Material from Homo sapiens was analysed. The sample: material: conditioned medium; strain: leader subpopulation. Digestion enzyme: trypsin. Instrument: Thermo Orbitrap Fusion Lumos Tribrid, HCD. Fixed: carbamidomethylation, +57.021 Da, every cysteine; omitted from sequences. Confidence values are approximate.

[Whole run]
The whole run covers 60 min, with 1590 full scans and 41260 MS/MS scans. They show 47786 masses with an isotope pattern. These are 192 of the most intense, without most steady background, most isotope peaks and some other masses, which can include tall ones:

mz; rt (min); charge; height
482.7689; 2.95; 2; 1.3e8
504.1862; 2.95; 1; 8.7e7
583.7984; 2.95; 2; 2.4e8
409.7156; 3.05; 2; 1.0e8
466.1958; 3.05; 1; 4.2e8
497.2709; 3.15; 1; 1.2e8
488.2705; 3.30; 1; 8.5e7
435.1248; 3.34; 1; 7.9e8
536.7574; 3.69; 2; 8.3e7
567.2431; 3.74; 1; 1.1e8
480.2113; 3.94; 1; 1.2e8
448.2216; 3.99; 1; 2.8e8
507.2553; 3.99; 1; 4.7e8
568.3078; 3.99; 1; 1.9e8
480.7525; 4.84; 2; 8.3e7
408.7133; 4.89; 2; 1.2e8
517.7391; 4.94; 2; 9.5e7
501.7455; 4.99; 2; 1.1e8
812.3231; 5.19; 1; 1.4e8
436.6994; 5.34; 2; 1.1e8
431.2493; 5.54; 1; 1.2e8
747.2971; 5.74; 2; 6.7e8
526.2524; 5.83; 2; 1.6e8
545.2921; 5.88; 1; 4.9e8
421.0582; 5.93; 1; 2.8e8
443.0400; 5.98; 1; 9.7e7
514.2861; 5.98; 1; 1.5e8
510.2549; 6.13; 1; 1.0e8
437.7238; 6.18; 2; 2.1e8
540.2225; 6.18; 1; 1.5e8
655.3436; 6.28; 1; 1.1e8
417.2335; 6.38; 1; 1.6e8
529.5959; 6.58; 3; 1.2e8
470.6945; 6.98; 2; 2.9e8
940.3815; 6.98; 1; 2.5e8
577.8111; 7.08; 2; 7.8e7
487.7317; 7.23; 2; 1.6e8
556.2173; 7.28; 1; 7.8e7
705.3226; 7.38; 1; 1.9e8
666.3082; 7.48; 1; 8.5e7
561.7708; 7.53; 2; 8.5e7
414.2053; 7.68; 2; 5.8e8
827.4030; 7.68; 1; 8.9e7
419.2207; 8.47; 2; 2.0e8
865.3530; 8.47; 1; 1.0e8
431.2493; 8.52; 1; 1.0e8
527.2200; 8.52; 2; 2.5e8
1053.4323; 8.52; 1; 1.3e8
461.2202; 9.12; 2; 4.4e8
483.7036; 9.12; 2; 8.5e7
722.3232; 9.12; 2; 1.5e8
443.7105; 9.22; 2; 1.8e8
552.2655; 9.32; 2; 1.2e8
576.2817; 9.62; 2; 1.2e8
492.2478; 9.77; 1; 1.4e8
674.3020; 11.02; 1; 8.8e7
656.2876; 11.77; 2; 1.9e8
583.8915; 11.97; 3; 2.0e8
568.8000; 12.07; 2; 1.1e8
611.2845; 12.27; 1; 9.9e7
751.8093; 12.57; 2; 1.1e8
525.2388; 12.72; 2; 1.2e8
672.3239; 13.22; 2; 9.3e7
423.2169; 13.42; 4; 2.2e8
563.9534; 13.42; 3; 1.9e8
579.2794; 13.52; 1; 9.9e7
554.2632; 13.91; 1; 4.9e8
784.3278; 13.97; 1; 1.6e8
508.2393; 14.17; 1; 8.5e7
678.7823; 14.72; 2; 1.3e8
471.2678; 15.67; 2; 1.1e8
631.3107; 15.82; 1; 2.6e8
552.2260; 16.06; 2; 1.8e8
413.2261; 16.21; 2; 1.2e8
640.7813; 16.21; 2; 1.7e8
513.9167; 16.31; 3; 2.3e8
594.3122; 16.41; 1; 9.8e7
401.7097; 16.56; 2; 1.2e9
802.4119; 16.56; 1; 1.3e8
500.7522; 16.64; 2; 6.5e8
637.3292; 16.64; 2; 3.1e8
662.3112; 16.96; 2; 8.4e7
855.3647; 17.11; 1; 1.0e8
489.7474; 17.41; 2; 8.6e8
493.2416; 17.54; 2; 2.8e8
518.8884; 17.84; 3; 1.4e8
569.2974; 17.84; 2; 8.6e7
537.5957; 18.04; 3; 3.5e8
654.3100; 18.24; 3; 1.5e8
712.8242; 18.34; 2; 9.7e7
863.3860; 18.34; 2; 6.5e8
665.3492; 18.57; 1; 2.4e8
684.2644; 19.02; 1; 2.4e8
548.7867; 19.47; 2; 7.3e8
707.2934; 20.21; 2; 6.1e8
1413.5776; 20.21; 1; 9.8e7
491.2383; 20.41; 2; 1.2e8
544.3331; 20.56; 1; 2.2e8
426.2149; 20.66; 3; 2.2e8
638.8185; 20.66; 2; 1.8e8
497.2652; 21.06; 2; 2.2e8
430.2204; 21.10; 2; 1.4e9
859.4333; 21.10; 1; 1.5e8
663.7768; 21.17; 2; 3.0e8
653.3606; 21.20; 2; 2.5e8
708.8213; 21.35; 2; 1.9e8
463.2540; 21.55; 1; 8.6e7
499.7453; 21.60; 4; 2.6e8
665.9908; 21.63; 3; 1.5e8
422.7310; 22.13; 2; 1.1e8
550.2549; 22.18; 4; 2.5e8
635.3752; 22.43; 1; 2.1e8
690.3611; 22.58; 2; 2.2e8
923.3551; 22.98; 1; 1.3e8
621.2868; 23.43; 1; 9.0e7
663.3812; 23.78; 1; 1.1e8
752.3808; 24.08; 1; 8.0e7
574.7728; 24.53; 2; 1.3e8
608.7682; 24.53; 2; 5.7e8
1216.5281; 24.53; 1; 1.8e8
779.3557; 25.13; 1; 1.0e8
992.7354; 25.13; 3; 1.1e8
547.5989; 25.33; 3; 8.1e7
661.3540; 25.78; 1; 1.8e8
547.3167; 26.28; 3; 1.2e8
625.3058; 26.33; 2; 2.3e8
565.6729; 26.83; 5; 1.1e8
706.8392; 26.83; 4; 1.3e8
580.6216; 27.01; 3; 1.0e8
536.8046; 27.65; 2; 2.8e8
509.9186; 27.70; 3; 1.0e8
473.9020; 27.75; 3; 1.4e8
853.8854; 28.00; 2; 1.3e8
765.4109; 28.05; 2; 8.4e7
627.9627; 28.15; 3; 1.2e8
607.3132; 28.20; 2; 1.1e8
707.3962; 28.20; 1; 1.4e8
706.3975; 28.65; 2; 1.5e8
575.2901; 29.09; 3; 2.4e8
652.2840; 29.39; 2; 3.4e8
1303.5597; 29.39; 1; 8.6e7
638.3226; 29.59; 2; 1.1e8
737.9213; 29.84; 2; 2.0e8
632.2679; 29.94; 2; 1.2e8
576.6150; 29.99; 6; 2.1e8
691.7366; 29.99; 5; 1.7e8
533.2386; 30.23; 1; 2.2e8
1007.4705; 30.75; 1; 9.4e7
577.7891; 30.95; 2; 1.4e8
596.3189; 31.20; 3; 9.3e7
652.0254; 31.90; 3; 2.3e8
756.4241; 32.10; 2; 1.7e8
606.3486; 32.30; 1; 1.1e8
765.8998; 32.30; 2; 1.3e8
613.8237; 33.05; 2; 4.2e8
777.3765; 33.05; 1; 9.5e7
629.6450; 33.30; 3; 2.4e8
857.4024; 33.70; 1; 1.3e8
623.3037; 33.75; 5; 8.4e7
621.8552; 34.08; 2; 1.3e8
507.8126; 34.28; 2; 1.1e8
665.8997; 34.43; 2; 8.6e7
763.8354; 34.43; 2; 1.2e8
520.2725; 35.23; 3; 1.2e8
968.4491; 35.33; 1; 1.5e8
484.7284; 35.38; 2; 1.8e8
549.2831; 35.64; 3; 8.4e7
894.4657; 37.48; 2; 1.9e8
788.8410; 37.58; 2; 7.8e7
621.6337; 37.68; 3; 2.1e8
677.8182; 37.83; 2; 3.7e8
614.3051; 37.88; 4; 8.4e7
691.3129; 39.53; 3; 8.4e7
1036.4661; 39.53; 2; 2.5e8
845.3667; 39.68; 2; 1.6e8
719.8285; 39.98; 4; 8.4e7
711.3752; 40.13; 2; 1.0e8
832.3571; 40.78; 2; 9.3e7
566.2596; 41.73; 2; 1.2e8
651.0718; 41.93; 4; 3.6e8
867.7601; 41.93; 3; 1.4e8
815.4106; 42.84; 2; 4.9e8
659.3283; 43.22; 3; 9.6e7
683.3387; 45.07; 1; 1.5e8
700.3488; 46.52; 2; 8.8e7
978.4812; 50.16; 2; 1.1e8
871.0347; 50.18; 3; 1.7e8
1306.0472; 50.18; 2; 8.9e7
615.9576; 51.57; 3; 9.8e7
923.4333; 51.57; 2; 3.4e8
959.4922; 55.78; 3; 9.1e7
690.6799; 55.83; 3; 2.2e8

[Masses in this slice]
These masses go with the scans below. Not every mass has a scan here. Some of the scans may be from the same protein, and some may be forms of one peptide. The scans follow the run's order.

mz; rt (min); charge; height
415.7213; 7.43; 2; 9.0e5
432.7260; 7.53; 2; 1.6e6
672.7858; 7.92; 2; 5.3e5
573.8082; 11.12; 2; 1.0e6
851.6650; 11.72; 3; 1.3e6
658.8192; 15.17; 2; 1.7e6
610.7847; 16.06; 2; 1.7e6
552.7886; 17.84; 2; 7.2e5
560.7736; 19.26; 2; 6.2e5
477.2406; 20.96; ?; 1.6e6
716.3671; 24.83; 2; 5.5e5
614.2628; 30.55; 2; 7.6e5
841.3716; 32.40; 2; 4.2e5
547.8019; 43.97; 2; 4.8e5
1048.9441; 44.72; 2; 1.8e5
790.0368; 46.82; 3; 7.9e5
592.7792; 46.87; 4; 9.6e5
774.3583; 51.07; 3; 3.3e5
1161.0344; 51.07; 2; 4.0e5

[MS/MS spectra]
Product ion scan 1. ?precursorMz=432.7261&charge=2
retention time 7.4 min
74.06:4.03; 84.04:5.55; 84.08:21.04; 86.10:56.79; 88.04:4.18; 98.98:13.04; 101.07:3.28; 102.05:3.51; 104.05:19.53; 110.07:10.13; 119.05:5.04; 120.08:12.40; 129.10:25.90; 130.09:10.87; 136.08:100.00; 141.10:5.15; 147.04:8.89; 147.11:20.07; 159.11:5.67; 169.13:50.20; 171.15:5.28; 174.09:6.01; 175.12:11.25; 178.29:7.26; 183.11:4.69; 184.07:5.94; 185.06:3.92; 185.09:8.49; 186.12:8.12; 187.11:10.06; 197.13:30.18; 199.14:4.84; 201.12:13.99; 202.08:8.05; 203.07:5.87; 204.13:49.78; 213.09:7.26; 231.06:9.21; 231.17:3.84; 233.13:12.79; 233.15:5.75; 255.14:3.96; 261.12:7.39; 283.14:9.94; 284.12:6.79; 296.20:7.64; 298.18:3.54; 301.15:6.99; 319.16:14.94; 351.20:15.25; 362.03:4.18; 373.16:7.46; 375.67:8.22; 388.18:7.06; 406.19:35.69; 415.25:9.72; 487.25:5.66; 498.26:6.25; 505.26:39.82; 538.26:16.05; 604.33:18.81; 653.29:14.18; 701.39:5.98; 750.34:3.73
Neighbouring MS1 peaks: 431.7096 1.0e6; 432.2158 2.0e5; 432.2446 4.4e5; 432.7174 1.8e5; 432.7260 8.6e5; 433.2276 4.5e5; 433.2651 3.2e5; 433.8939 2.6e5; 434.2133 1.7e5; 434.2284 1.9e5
Fragment assignments: 147.11: y1+ | 204.13: y2+ | 319.16: y3+ | 406.19: y4+ | 505.26: y5+ | 604.33: y6+ | 701.39: y7+ | 351.20: y7++ | 261.12: b2+ | 129.10: y1-H2O+ | 130.09: y1-NH3+ | 186.12: y2-H2O+ | 187.11: y2-NH3+ | 301.15: y3-H2O+ | 388.18: y4-H2O+ | 487.25: y5-H2O+ | 233.13: a2+ | 169.13: int. PV-CO | 171.15: int. VV-CO | 185.06: int. SD-H2O | 197.13: int. PV | 199.14: int. VV | 203.07: int. SD | 296.20: int. PVV | 498.26: int. PVVSD | 84.08: imm. K-NH3 | 88.04: imm. D | 136.08: imm. Y
Putative peptide: YPVVSDGK, 0.99
From: Procollagen-lysine,2-oxoglutarate 5-dioxygenase 1 (PLOD1, Q02809)

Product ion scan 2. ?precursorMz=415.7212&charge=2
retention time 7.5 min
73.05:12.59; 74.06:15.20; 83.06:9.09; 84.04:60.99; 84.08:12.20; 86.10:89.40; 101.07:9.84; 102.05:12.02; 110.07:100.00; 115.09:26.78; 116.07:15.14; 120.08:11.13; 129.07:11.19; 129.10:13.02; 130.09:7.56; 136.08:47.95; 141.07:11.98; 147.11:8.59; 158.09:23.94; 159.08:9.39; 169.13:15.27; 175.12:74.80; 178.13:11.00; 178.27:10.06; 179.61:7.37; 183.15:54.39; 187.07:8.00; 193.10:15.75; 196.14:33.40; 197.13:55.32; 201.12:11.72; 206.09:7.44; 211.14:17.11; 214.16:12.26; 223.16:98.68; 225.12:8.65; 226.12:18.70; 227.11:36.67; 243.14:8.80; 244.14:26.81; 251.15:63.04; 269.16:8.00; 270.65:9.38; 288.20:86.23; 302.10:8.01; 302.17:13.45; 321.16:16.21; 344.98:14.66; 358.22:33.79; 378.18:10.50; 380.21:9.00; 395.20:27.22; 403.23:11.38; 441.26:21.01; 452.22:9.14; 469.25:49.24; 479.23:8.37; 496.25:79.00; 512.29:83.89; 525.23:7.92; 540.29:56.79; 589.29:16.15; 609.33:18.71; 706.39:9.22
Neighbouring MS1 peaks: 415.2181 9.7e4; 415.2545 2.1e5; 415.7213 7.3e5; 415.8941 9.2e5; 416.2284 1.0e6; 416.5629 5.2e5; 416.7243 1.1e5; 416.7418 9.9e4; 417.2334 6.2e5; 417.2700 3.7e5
Fragment assignments: 175.12: y1+ | 288.20: y2+ | 403.23: y3+ | 589.29: y5+ | 158.09: y1-NH3+ | 225.12: b2-NH3+ | 525.23: b5-H2O+ | 101.07: a1+ | 214.16: a2+ | 84.04: imm. E-H2O | 86.10: imm. L/I | 102.05: imm. E
Putative peptide: QLGEDIR, 0.95
From: Protein TFG (TFG, Q92734)

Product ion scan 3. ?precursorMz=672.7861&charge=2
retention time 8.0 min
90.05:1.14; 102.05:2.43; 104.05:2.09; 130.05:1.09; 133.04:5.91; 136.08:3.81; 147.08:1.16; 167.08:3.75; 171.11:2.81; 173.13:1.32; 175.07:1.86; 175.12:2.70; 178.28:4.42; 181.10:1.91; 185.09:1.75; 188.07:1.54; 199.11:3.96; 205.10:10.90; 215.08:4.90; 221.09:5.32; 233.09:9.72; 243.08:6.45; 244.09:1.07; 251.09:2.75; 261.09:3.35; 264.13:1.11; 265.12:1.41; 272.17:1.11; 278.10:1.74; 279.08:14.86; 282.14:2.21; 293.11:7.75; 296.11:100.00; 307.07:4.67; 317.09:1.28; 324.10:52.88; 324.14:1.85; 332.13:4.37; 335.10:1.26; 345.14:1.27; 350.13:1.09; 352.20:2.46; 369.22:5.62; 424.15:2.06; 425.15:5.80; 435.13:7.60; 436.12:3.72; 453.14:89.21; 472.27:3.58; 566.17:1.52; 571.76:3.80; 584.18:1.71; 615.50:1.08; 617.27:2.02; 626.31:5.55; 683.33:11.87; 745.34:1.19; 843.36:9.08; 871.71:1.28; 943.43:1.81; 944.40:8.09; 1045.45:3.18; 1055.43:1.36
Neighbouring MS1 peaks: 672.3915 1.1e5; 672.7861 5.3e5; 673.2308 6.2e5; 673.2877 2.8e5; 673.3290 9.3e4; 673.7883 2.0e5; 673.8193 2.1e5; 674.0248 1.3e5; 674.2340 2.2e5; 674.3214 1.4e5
Fragment assignments: 175.12: y1+ | 272.17: y2+ | 369.22: y3+ | 626.31: y5+ | 683.33: y6+ | 843.36: y7+ | 944.40: y8+ | 1045.45: y9+ | 571.76: y10++ | 352.20: y3-NH3+ | 175.07: a2+ | 133.04: imm. C(cam)
Putative peptide: DSPTTCGPCPPR, 0.90
From: Tumor necrosis factor receptor superfamily member 6B (TNFRSF6B, O95407)

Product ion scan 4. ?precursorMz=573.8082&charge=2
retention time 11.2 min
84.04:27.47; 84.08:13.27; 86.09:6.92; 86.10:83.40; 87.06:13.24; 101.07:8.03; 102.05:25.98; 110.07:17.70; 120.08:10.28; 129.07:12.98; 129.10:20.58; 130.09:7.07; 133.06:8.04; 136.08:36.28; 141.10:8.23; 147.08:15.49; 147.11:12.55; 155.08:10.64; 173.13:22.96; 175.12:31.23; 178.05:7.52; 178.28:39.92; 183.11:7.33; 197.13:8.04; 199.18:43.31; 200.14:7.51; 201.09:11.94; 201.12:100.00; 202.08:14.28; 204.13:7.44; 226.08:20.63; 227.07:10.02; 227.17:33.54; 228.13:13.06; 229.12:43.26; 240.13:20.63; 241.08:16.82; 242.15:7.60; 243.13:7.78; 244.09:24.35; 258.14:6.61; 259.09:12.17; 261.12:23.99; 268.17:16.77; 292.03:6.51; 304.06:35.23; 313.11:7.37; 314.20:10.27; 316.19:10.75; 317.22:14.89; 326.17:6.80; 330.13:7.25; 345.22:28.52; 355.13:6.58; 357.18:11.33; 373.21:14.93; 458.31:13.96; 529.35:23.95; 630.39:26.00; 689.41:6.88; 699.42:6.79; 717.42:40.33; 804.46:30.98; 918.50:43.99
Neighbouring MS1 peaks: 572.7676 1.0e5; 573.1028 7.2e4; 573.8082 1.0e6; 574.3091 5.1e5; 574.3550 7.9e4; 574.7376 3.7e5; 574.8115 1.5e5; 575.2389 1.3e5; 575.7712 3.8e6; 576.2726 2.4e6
Fragment assignments: 175.12: y1+ | 345.22: y3+ | 458.31: y4+ | 529.35: y5+ | 630.39: y6+ | 717.42: y7+ | 804.46: y8+ | 918.50: y9+ | 229.12: b2+ | 699.42: y7-H2O+ | 201.12: a2+ | 242.15: int. AIG | 373.21: int. STAI | 84.04: imm. E-H2O | 86.10: imm. L/I | 87.06: imm. N | 102.05: imm. E
Putative peptide: VENSSTAIGIR, 0.99
From: Proteasome subunit alpha type-3 (PSMA3, P25788)

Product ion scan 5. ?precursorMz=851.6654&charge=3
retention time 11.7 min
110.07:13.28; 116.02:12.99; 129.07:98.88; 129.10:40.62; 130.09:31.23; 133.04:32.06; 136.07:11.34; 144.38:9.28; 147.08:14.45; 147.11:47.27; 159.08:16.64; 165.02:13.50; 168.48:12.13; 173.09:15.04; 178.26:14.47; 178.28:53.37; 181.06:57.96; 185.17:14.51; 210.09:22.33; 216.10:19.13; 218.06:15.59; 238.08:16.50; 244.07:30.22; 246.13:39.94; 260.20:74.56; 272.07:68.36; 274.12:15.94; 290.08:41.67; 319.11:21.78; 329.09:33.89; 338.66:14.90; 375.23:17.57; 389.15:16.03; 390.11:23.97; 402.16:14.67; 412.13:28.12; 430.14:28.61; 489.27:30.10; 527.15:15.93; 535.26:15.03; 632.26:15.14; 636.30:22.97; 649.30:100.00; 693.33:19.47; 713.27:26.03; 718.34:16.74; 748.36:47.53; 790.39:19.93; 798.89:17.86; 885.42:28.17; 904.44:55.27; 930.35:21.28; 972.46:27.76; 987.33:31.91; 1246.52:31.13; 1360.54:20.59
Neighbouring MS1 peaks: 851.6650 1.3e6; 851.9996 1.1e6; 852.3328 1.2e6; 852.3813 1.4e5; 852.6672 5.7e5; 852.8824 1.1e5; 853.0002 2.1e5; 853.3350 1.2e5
Fragment assignments: 147.11: y1+ | 260.20: y2+ | 375.23: y3+ | 489.27: y4+ | 649.30: y5+ | 748.36: y6+ | 885.42: y7+ | 972.46: y8+ | 1246.52: y11+ | 290.08: b2+ | 129.10: y1-H2O+ | 130.09: y1-NH3+ | 272.07: b2-H2O+ | 329.09: b3-H2O+ | 430.14: b4-H2O+ | 319.11: a3+ | 159.08: int. GT | 216.10: int. TN | 218.06: int. CG | 246.13: int. CL-CO | 274.12: int. CL | 389.15: int. CLD | 390.11: int. CND | 402.16: int. GTNE | 110.07: imm. H | 133.04: imm. C(cam)
Putative peptide: ECGTNECLDNNGGCSHVCNDLK, 0.90
From: Low-density lipoprotein receptor (LDLR, P01130)

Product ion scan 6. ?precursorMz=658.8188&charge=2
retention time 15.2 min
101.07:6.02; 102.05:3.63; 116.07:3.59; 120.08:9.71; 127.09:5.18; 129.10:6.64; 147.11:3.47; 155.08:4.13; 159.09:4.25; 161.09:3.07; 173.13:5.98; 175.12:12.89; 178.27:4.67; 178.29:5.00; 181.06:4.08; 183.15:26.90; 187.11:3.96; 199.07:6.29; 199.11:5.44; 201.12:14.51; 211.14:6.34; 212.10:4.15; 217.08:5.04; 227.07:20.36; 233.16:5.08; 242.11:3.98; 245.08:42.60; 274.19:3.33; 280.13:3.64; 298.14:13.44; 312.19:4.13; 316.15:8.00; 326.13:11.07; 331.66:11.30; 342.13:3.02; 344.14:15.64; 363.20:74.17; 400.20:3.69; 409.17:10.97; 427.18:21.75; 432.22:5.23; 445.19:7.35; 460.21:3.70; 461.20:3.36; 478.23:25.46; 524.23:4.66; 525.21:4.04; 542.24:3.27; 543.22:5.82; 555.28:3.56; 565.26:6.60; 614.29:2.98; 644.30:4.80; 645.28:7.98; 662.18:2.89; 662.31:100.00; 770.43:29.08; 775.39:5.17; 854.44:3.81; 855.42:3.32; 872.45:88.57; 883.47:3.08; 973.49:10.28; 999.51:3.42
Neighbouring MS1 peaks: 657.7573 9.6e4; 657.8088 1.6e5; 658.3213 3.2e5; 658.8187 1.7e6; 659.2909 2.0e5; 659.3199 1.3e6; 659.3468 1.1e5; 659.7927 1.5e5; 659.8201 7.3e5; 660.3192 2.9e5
Fragment assignments: 175.12: y1+ | 363.20: y3+ | 478.23: y4+ | 565.26: y5+ | 662.31: y6+ | 331.66: y6++ | 775.39: y7+ | 872.45: y8+ | 973.49: y9+ | 245.08: b2+ | 344.14: b3+ | 445.19: b4+ | 542.24: b5+ | 460.21: y4-H2O+ | 461.20: y4-NH3+ | 644.30: y6-H2O+ | 645.28: y6-NH3+ | 854.44: y8-H2O+ | 855.42: y8-NH3+ | 227.07: b2-H2O+ | 326.13: b3-H2O+ | 427.18: b4-H2O+ | 524.23: b5-H2O+ | 102.05: a1+ | 217.08: a2+ | 316.15: a3+ | 173.13: int. VT-CO | 183.15: int. PI-CO | 199.11: int. TP | 201.12: int. VT | 211.14: int. PI | 312.19: int. TPI
Putative peptide: EDVTPIPSDSTR, 0.99
From: Small ribosomal subunit protein uS11 (RPS14, P62263)

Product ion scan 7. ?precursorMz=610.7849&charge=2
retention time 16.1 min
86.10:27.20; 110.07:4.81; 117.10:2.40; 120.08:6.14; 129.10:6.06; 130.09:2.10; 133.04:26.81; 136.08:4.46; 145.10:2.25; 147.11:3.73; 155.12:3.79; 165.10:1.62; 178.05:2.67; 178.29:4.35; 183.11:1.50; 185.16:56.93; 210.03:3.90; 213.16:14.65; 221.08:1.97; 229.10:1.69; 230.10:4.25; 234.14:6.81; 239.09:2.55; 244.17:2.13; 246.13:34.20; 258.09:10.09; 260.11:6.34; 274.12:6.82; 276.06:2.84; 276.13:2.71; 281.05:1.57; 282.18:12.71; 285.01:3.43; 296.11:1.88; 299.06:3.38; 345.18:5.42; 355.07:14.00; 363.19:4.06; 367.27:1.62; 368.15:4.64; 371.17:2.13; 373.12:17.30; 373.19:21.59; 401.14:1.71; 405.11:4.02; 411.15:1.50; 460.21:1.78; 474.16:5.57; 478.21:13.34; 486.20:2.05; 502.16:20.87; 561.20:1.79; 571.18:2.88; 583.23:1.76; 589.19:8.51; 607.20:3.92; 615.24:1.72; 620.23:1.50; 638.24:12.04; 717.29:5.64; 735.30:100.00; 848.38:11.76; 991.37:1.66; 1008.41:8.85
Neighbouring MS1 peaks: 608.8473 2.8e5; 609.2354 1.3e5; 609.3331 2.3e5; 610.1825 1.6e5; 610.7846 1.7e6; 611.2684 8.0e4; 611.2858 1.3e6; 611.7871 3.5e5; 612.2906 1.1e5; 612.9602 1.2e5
Fragment assignments: 147.11: y1+ | 234.14: y2+ | 363.19: y3+ | 478.21: y4+ | 638.24: y5+ | 735.30: y6+ | 368.15: y6++ | 848.38: y7+ | 1008.41: y8+ | 213.16: b2+ | 373.19: b3+ | 129.10: y1-H2O+ | 130.09: y1-NH3+ | 345.18: y3-H2O+ | 460.21: y4-H2O+ | 620.23: y5-H2O+ | 717.29: y6-H2O+ | 185.16: a2+ | 230.10: int. PC-CO | 246.13: int. CL-CO | 258.09: int. PC | 260.11: int. VC | 274.12: int. CL | 276.06: int. CD | 371.17: int. CLP | 373.12: int. PCD | 405.11: int. CDE | 486.20: int. LPCD | 502.16: int. PCDE | 589.19: int. PCDES | 86.10: imm. L/I | 133.04: imm. C(cam)
Putative peptide: LVCLPCDESK, 0.99
From: Cysteine-rich motor neuron 1 protein (CRIM1, Q9NZV1)

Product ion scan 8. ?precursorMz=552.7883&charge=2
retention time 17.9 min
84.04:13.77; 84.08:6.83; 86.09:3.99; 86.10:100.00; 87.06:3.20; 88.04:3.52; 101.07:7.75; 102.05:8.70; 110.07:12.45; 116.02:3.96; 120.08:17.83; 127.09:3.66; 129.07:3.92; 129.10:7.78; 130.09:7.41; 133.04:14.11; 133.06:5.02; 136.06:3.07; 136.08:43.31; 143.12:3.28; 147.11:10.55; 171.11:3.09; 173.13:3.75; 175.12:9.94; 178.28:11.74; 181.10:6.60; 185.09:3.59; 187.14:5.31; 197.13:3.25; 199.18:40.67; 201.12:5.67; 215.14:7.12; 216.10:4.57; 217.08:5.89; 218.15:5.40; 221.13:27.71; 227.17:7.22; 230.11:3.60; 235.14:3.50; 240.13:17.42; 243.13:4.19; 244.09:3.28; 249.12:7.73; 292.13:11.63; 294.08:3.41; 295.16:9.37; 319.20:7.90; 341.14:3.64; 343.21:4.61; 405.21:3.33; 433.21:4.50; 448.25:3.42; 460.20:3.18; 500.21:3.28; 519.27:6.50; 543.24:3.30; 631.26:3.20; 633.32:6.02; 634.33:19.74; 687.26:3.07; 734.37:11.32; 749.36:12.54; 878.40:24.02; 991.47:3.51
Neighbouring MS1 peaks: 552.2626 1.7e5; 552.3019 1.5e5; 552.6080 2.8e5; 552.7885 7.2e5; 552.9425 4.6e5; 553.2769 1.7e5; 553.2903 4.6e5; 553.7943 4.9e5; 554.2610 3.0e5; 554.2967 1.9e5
Fragment assignments: 175.12: y1+ | 634.33: y5+ | 749.36: y6+ | 878.40: y7+ | 227.17: b2+ | 199.18: a2+ | 84.04: imm. E-H2O | 86.10: imm. L/I | 88.04: imm. D | 102.05: imm. E | 133.04: imm. C(cam)
Putative peptide: IIEDSCVLR, 0.80
From: T-complex protein 1 subunit gamma (CCT3, P49368), if the peptide is right

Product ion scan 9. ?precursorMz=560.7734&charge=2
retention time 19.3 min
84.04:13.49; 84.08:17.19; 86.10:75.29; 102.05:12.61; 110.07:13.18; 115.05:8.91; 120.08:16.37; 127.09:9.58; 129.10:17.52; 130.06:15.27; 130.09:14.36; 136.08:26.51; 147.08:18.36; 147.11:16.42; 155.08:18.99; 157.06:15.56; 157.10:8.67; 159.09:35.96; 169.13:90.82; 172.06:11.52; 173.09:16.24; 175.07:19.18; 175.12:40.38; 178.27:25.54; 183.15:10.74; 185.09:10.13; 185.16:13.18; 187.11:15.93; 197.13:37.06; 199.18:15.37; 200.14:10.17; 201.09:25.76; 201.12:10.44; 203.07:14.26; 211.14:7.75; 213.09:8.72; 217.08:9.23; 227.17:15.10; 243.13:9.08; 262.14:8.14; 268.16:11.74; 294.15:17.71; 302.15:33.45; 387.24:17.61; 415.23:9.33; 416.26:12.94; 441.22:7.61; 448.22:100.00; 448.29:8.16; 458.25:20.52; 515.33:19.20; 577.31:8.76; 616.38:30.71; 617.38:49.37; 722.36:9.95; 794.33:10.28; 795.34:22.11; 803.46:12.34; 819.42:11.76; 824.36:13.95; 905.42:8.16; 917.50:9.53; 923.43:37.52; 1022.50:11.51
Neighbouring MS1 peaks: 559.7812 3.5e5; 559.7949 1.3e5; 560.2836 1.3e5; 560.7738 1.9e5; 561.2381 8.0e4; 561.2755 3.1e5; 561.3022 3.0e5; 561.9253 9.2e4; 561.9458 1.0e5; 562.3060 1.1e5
Fragment assignments: 175.12: y1+ | 458.25: y3+ | 722.36: y5+ | 819.42: y6+ | 201.09: b2+ | 441.22: y3-NH3+ | 173.09: a2+ | 84.04: imm. E-H2O | 102.05: imm. E | 136.08: imm. Y | 159.09: imm. W
Putative peptide: AETPTYPWR, 0.75
From: Tumor necrosis factor receptor superfamily member 6B (TNFRSF6B, O95407), if the peptide is right

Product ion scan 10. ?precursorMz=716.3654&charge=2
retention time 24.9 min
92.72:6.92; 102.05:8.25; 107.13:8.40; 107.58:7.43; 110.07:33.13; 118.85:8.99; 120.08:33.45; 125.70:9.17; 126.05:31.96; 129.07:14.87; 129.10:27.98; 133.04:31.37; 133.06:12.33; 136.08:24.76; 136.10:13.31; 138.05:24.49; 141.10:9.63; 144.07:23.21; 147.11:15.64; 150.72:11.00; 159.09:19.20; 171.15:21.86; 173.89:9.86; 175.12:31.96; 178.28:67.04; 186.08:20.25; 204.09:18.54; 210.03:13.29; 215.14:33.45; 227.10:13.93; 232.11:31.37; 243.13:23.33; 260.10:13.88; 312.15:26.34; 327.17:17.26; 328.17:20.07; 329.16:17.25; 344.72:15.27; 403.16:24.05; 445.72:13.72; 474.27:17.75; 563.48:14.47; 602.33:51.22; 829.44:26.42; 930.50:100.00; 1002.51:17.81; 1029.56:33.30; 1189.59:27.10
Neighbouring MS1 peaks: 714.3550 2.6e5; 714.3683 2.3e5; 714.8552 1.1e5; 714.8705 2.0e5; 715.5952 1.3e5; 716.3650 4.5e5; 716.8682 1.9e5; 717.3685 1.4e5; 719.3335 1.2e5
Fragment assignments: 175.12: y1+ | 474.27: y4+ | 602.33: y5+ | 829.44: y7+ | 930.50: y8+ | 1029.56: y9+ | 1189.59: y10+ | 243.13: b2+ | 403.16: b3+ | 215.14: a2+ | 102.05: imm. E | 133.04: imm. C(cam)
Putative peptide: LECVTNLQEVAR, 0.99
From: Lysosomal protective protein (CTSA, P10619)

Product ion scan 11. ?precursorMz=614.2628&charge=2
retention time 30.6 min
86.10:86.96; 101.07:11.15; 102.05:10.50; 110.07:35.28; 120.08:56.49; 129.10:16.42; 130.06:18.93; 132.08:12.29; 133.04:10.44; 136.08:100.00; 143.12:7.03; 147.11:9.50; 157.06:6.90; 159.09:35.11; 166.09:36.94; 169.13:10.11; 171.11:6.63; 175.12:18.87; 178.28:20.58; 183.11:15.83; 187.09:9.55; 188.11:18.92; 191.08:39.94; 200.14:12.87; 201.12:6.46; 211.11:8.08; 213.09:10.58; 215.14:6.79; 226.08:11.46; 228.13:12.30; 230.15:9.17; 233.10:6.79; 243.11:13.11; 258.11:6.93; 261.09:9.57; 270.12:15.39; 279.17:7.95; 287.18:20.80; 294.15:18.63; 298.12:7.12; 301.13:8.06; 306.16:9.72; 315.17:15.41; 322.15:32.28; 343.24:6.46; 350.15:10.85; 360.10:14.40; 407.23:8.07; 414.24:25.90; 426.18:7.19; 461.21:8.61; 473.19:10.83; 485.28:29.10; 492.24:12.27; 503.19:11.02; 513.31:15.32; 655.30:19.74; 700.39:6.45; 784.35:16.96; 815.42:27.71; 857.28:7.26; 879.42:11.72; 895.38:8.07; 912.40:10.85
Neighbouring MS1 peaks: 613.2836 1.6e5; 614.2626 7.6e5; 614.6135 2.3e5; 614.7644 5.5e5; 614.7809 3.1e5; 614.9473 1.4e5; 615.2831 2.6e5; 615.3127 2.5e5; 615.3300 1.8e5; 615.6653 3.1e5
Fragment assignments: 166.09: y1+ | 279.17: y2+ | 261.09: b2+ | 503.19: b5+ | 233.10: a2+ | 86.10: imm. L/I | 102.05: imm. E | 120.08: imm. F
Putative peptide: MEGNAEESTLF, 0.65
From: Clathrin heavy chain 1 (CLTC, Q00610), if the peptide is right

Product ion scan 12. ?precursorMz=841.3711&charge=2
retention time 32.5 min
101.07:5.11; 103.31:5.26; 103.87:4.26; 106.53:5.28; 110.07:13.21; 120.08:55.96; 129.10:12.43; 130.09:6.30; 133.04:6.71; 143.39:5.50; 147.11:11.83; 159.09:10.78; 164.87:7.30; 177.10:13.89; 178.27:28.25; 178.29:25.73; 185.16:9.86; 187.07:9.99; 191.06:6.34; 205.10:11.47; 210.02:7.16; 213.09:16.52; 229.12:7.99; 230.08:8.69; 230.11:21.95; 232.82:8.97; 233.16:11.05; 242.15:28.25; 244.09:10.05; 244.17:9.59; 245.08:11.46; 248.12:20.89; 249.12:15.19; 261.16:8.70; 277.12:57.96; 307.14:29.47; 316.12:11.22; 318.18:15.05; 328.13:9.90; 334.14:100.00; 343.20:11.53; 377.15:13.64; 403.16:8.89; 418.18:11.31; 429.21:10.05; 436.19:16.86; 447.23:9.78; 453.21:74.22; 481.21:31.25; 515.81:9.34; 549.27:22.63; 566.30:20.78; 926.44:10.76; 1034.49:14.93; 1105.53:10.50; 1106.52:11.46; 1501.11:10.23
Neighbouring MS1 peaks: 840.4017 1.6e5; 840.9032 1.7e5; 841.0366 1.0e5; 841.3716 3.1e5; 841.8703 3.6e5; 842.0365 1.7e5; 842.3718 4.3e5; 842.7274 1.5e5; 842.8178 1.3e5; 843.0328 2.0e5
Fragment assignments: 147.11: y1+ | 307.14: y2+ | 436.19: y3+ | 549.27: y4+ | 1034.49: y9+ | 1105.53: y10+ | 205.10: b2+ | 377.15: b4+ | 129.10: y1-H2O+ | 130.09: y1-NH3+ | 418.18: y3-H2O+ | 177.10: a2+ | 230.08: int. GGD | 242.15: int. AGL | 316.12: int. DEA | 403.16: int. LEC | 120.08: imm. F | 133.04: imm. C(cam)
Putative peptide: FGGDEAAGLEADLECK, 0.99
From: Alanine--tRNA ligase, cytoplasmic (AARS1, P49588)

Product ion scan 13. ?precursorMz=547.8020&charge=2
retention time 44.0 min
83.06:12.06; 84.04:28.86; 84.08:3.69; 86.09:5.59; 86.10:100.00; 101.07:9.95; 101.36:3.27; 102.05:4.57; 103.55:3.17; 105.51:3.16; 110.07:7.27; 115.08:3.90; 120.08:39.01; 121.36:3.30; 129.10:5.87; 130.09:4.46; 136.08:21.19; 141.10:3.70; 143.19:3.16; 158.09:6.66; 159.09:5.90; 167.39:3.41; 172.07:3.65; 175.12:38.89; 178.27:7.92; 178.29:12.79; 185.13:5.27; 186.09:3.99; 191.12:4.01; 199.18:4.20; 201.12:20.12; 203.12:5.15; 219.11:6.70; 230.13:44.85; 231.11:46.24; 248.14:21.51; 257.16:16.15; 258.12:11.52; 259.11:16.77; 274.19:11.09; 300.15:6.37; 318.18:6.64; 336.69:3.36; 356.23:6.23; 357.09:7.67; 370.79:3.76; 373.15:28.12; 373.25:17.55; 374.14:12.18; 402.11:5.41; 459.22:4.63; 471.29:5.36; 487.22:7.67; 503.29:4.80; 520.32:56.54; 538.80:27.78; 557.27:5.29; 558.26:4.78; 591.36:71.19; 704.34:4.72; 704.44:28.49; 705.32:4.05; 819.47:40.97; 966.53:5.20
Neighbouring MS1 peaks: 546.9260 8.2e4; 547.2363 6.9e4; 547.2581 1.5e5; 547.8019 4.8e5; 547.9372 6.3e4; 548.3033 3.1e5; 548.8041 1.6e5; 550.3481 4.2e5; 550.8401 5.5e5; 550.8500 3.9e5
Fragment assignments: 175.12: y1+ | 274.19: y2+ | 373.25: y3+ | 520.32: y4+ | 591.36: y5+ | 704.44: y6+ | 819.47: y7+ | 966.53: y8+ | 158.09: y1-NH3+ | 257.16: y2-NH3+ | 356.23: y3-NH3+ | 503.29: y4-NH3+ | 258.12: b2-H2O+ | 259.11: b2-NH3+ | 373.15: b3-H2O+ | 374.14: b3-NH3+ | 487.22: b4-NH3+ | 557.27: b5-H2O+ | 558.26: b5-NH3+ | 704.34: b6-H2O+ | 705.32: b6-NH3+ | 101.07: a1+ | 248.14: a2+ | 538.80: prec-H2O++ | 185.13: int. LA | 191.12: int. AF-CO | 219.11: int. AF | 318.18: int. AFV | 84.04: imm. Q-NH3 | 86.10: imm. L/I | 120.08: imm. F
Putative peptide: QFDLAFVVR, 0.99
From: Procollagen-lysine,2-oxoglutarate 5-dioxygenase 1 (PLOD1, Q02809)

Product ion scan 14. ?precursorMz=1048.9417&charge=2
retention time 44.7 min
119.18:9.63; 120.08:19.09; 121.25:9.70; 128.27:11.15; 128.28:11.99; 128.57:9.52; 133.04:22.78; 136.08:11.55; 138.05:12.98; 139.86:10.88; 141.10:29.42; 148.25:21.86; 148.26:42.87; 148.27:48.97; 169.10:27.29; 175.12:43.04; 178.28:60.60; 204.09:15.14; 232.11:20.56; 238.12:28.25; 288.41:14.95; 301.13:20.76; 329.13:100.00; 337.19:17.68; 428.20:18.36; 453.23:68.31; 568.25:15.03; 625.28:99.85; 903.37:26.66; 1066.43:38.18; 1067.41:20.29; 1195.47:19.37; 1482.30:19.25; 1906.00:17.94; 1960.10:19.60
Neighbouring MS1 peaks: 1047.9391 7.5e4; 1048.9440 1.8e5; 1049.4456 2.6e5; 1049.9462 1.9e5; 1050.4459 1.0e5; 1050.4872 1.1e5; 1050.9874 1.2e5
Fragment assignments: 175.12: y1+ | 453.23: y3+ | 568.25: y4+ | 625.28: y5+ | 903.37: y7+ | 1066.43: y8+ | 1195.47: y9+ | 169.10: b2+ | 329.13: b3+ | 428.20: b4+ | 141.10: a2+ | 301.13: a3+ | 120.08: imm. F | 133.04: imm. C(cam) | 136.08: imm. Y
Putative peptide: PACVFNNVEYYDGDMFR, 0.99
From: Cysteine-rich motor neuron 1 protein (CRIM1, Q9NZV1)

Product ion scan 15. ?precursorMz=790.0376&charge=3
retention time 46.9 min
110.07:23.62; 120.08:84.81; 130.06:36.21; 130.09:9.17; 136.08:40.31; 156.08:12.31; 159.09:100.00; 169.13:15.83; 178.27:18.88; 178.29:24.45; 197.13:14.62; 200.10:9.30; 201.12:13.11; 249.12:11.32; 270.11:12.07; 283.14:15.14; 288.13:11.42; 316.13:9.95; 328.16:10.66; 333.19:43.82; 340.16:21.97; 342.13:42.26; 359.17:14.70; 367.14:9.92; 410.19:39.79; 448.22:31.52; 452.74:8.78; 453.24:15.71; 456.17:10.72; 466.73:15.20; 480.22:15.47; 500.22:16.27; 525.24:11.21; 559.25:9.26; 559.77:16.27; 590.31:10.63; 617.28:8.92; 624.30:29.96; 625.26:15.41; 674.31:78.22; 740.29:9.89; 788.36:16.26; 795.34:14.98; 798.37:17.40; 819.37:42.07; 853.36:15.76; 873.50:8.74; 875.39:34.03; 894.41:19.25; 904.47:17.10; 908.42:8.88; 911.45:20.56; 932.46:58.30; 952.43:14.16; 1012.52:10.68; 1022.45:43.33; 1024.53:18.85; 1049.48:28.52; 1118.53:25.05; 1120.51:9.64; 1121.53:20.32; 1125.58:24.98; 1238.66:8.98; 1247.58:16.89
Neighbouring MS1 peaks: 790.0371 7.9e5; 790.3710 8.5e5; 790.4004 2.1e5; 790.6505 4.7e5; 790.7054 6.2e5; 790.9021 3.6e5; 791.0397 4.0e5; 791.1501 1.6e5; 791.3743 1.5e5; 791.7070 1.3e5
Fragment assignments: 333.19: y2+ | 448.22: y3+ | 674.31: y5+ | 788.36: y6+ | 875.39: y7+ | 1022.45: y8+ | 1121.53: y9+ | 340.16: b3+ | 453.24: b4+ | 590.31: b5+ | 819.37: b7+ | 410.19: b7++ | 932.46: b8+ | 466.73: b8++ | 1118.53: b9+ | 559.77: b9++ | 1247.58: b10+ | 624.30: b10++ | 130.09: y1-NH3+ | 559.25: y4-H2O+ | 617.28: y10-NH3++ | 952.43: b16-NH3++ | 904.47: a8+ | 288.13: int. WE-CO | 316.13: int. WE | 342.13: int. PED | 367.14: int. HND | 456.17: int. NPED | 480.22: int. LHND | 110.07: imm. H | 120.08: imm. F | 159.09: imm. W
Putative peptide: TTHLHNDLWEVFSNPEDWK, 0.99
From: Procollagen-lysine,2-oxoglutarate 5-dioxygenase 1 (PLOD1, Q02809)

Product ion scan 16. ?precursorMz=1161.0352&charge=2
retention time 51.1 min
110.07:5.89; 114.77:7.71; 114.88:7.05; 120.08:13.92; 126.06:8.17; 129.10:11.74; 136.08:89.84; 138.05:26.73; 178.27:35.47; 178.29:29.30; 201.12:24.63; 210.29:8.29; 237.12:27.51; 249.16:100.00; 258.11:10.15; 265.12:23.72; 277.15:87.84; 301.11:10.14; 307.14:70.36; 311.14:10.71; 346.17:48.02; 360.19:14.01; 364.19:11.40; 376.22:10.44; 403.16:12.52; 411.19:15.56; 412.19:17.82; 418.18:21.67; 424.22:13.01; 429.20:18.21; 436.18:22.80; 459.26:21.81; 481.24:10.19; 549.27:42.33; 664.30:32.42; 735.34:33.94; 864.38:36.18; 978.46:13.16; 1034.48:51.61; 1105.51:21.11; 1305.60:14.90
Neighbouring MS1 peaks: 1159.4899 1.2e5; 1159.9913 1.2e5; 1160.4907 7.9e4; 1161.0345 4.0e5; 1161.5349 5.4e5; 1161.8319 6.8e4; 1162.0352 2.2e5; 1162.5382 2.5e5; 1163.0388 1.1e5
Compared with scan 12, the neutral mass is about 639.33 Da heavier. Recurring here: that scan's y2+, y3+, y4+, y9+ and y10+.
Fragment assignments: 307.14: y2+ | 436.18: y3+ | 549.27: y4+ | 664.30: y5+ | 735.34: y6+ | 864.38: y7+ | 1034.48: y9+ | 1105.51: y10+ | 1305.60: y12+ | 277.15: b2+ | 376.22: b3+ | 129.10: y1-H2O+ | 418.18: y3-H2O+ | 459.26: b4-H2O+ | 249.16: a2+ | 201.12: int. VT | 237.12: int. TY-CO | 265.12: int. TY | 311.14: int. YF | 346.17: int. YVT-H2O | 364.19: int. YVT | 412.19: int. TYF | 429.20: int. LEAD | 120.08: imm. F | 136.08: imm. Y
Putative peptide: LYVTYFGGDEAAGLEADLECK, 0.99
From: Alanine--tRNA ligase, cytoplasmic (AARS1, P49588)

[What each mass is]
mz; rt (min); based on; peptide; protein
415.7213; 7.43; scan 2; QLGEDIR; TFG
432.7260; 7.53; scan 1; YPVVSDGK; PLOD1
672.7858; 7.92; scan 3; DSPTTCGPCPPR; TNFRSF6B
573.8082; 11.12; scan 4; VENSSTAIGIR; PSMA3
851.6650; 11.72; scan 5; ECGTNECLDNNGGCSHVCNDLK; LDLR
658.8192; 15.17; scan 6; EDVTPIPSDSTR; RPS14
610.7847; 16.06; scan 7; LVCLPCDESK; CRIM1
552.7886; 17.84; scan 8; IIEDSCVLR (uncertain); CCT3, if the peptide is right
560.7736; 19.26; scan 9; AETPTYPWR (uncertain); TNFRSF6B, if the peptide is right
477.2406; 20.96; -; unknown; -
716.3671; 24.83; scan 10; LECVTNLQEVAR; CTSA
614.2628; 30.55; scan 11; MEGNAEESTLF (uncertain); CLTC, if the peptide is right
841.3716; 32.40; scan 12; FGGDEAAGLEADLECK; AARS1
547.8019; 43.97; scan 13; QFDLAFVVR; PLOD1
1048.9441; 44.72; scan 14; PACVFNNVEYYDGDMFR; CRIM1
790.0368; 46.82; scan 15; TTHLHNDLWEVFSNPEDWK; PLOD1
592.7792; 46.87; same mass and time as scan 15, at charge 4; TTHLHNDLWEVFSNPEDWK; PLOD1
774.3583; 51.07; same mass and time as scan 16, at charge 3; LYVTYFGGDEAAGLEADLECK; AARS1
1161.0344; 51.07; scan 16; LYVTYFGGDEAAGLEADLECK; AARS1

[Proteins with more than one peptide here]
- Scans 1, 13 and 15: 3 peptides of Procollagen-lysine,2-oxoglutarate 5-dioxygenase 1 (PLOD1, Q02809). These scans cover residues 142-149, 513-531 and 636-644 of its 727 residues.
- Scans 7 and 14: 2 peptides of Cysteine-rich motor neuron 1 protein (CRIM1, Q9NZV1). These scans cover residues 35-44 and 334-350 of its 1036 residues.
- Scans 12 and 16: 2 peptides of Alanine--tRNA ligase, cytoplasmic (AARS1, P49588). These scans cover residues 133-153 of its 968 residues.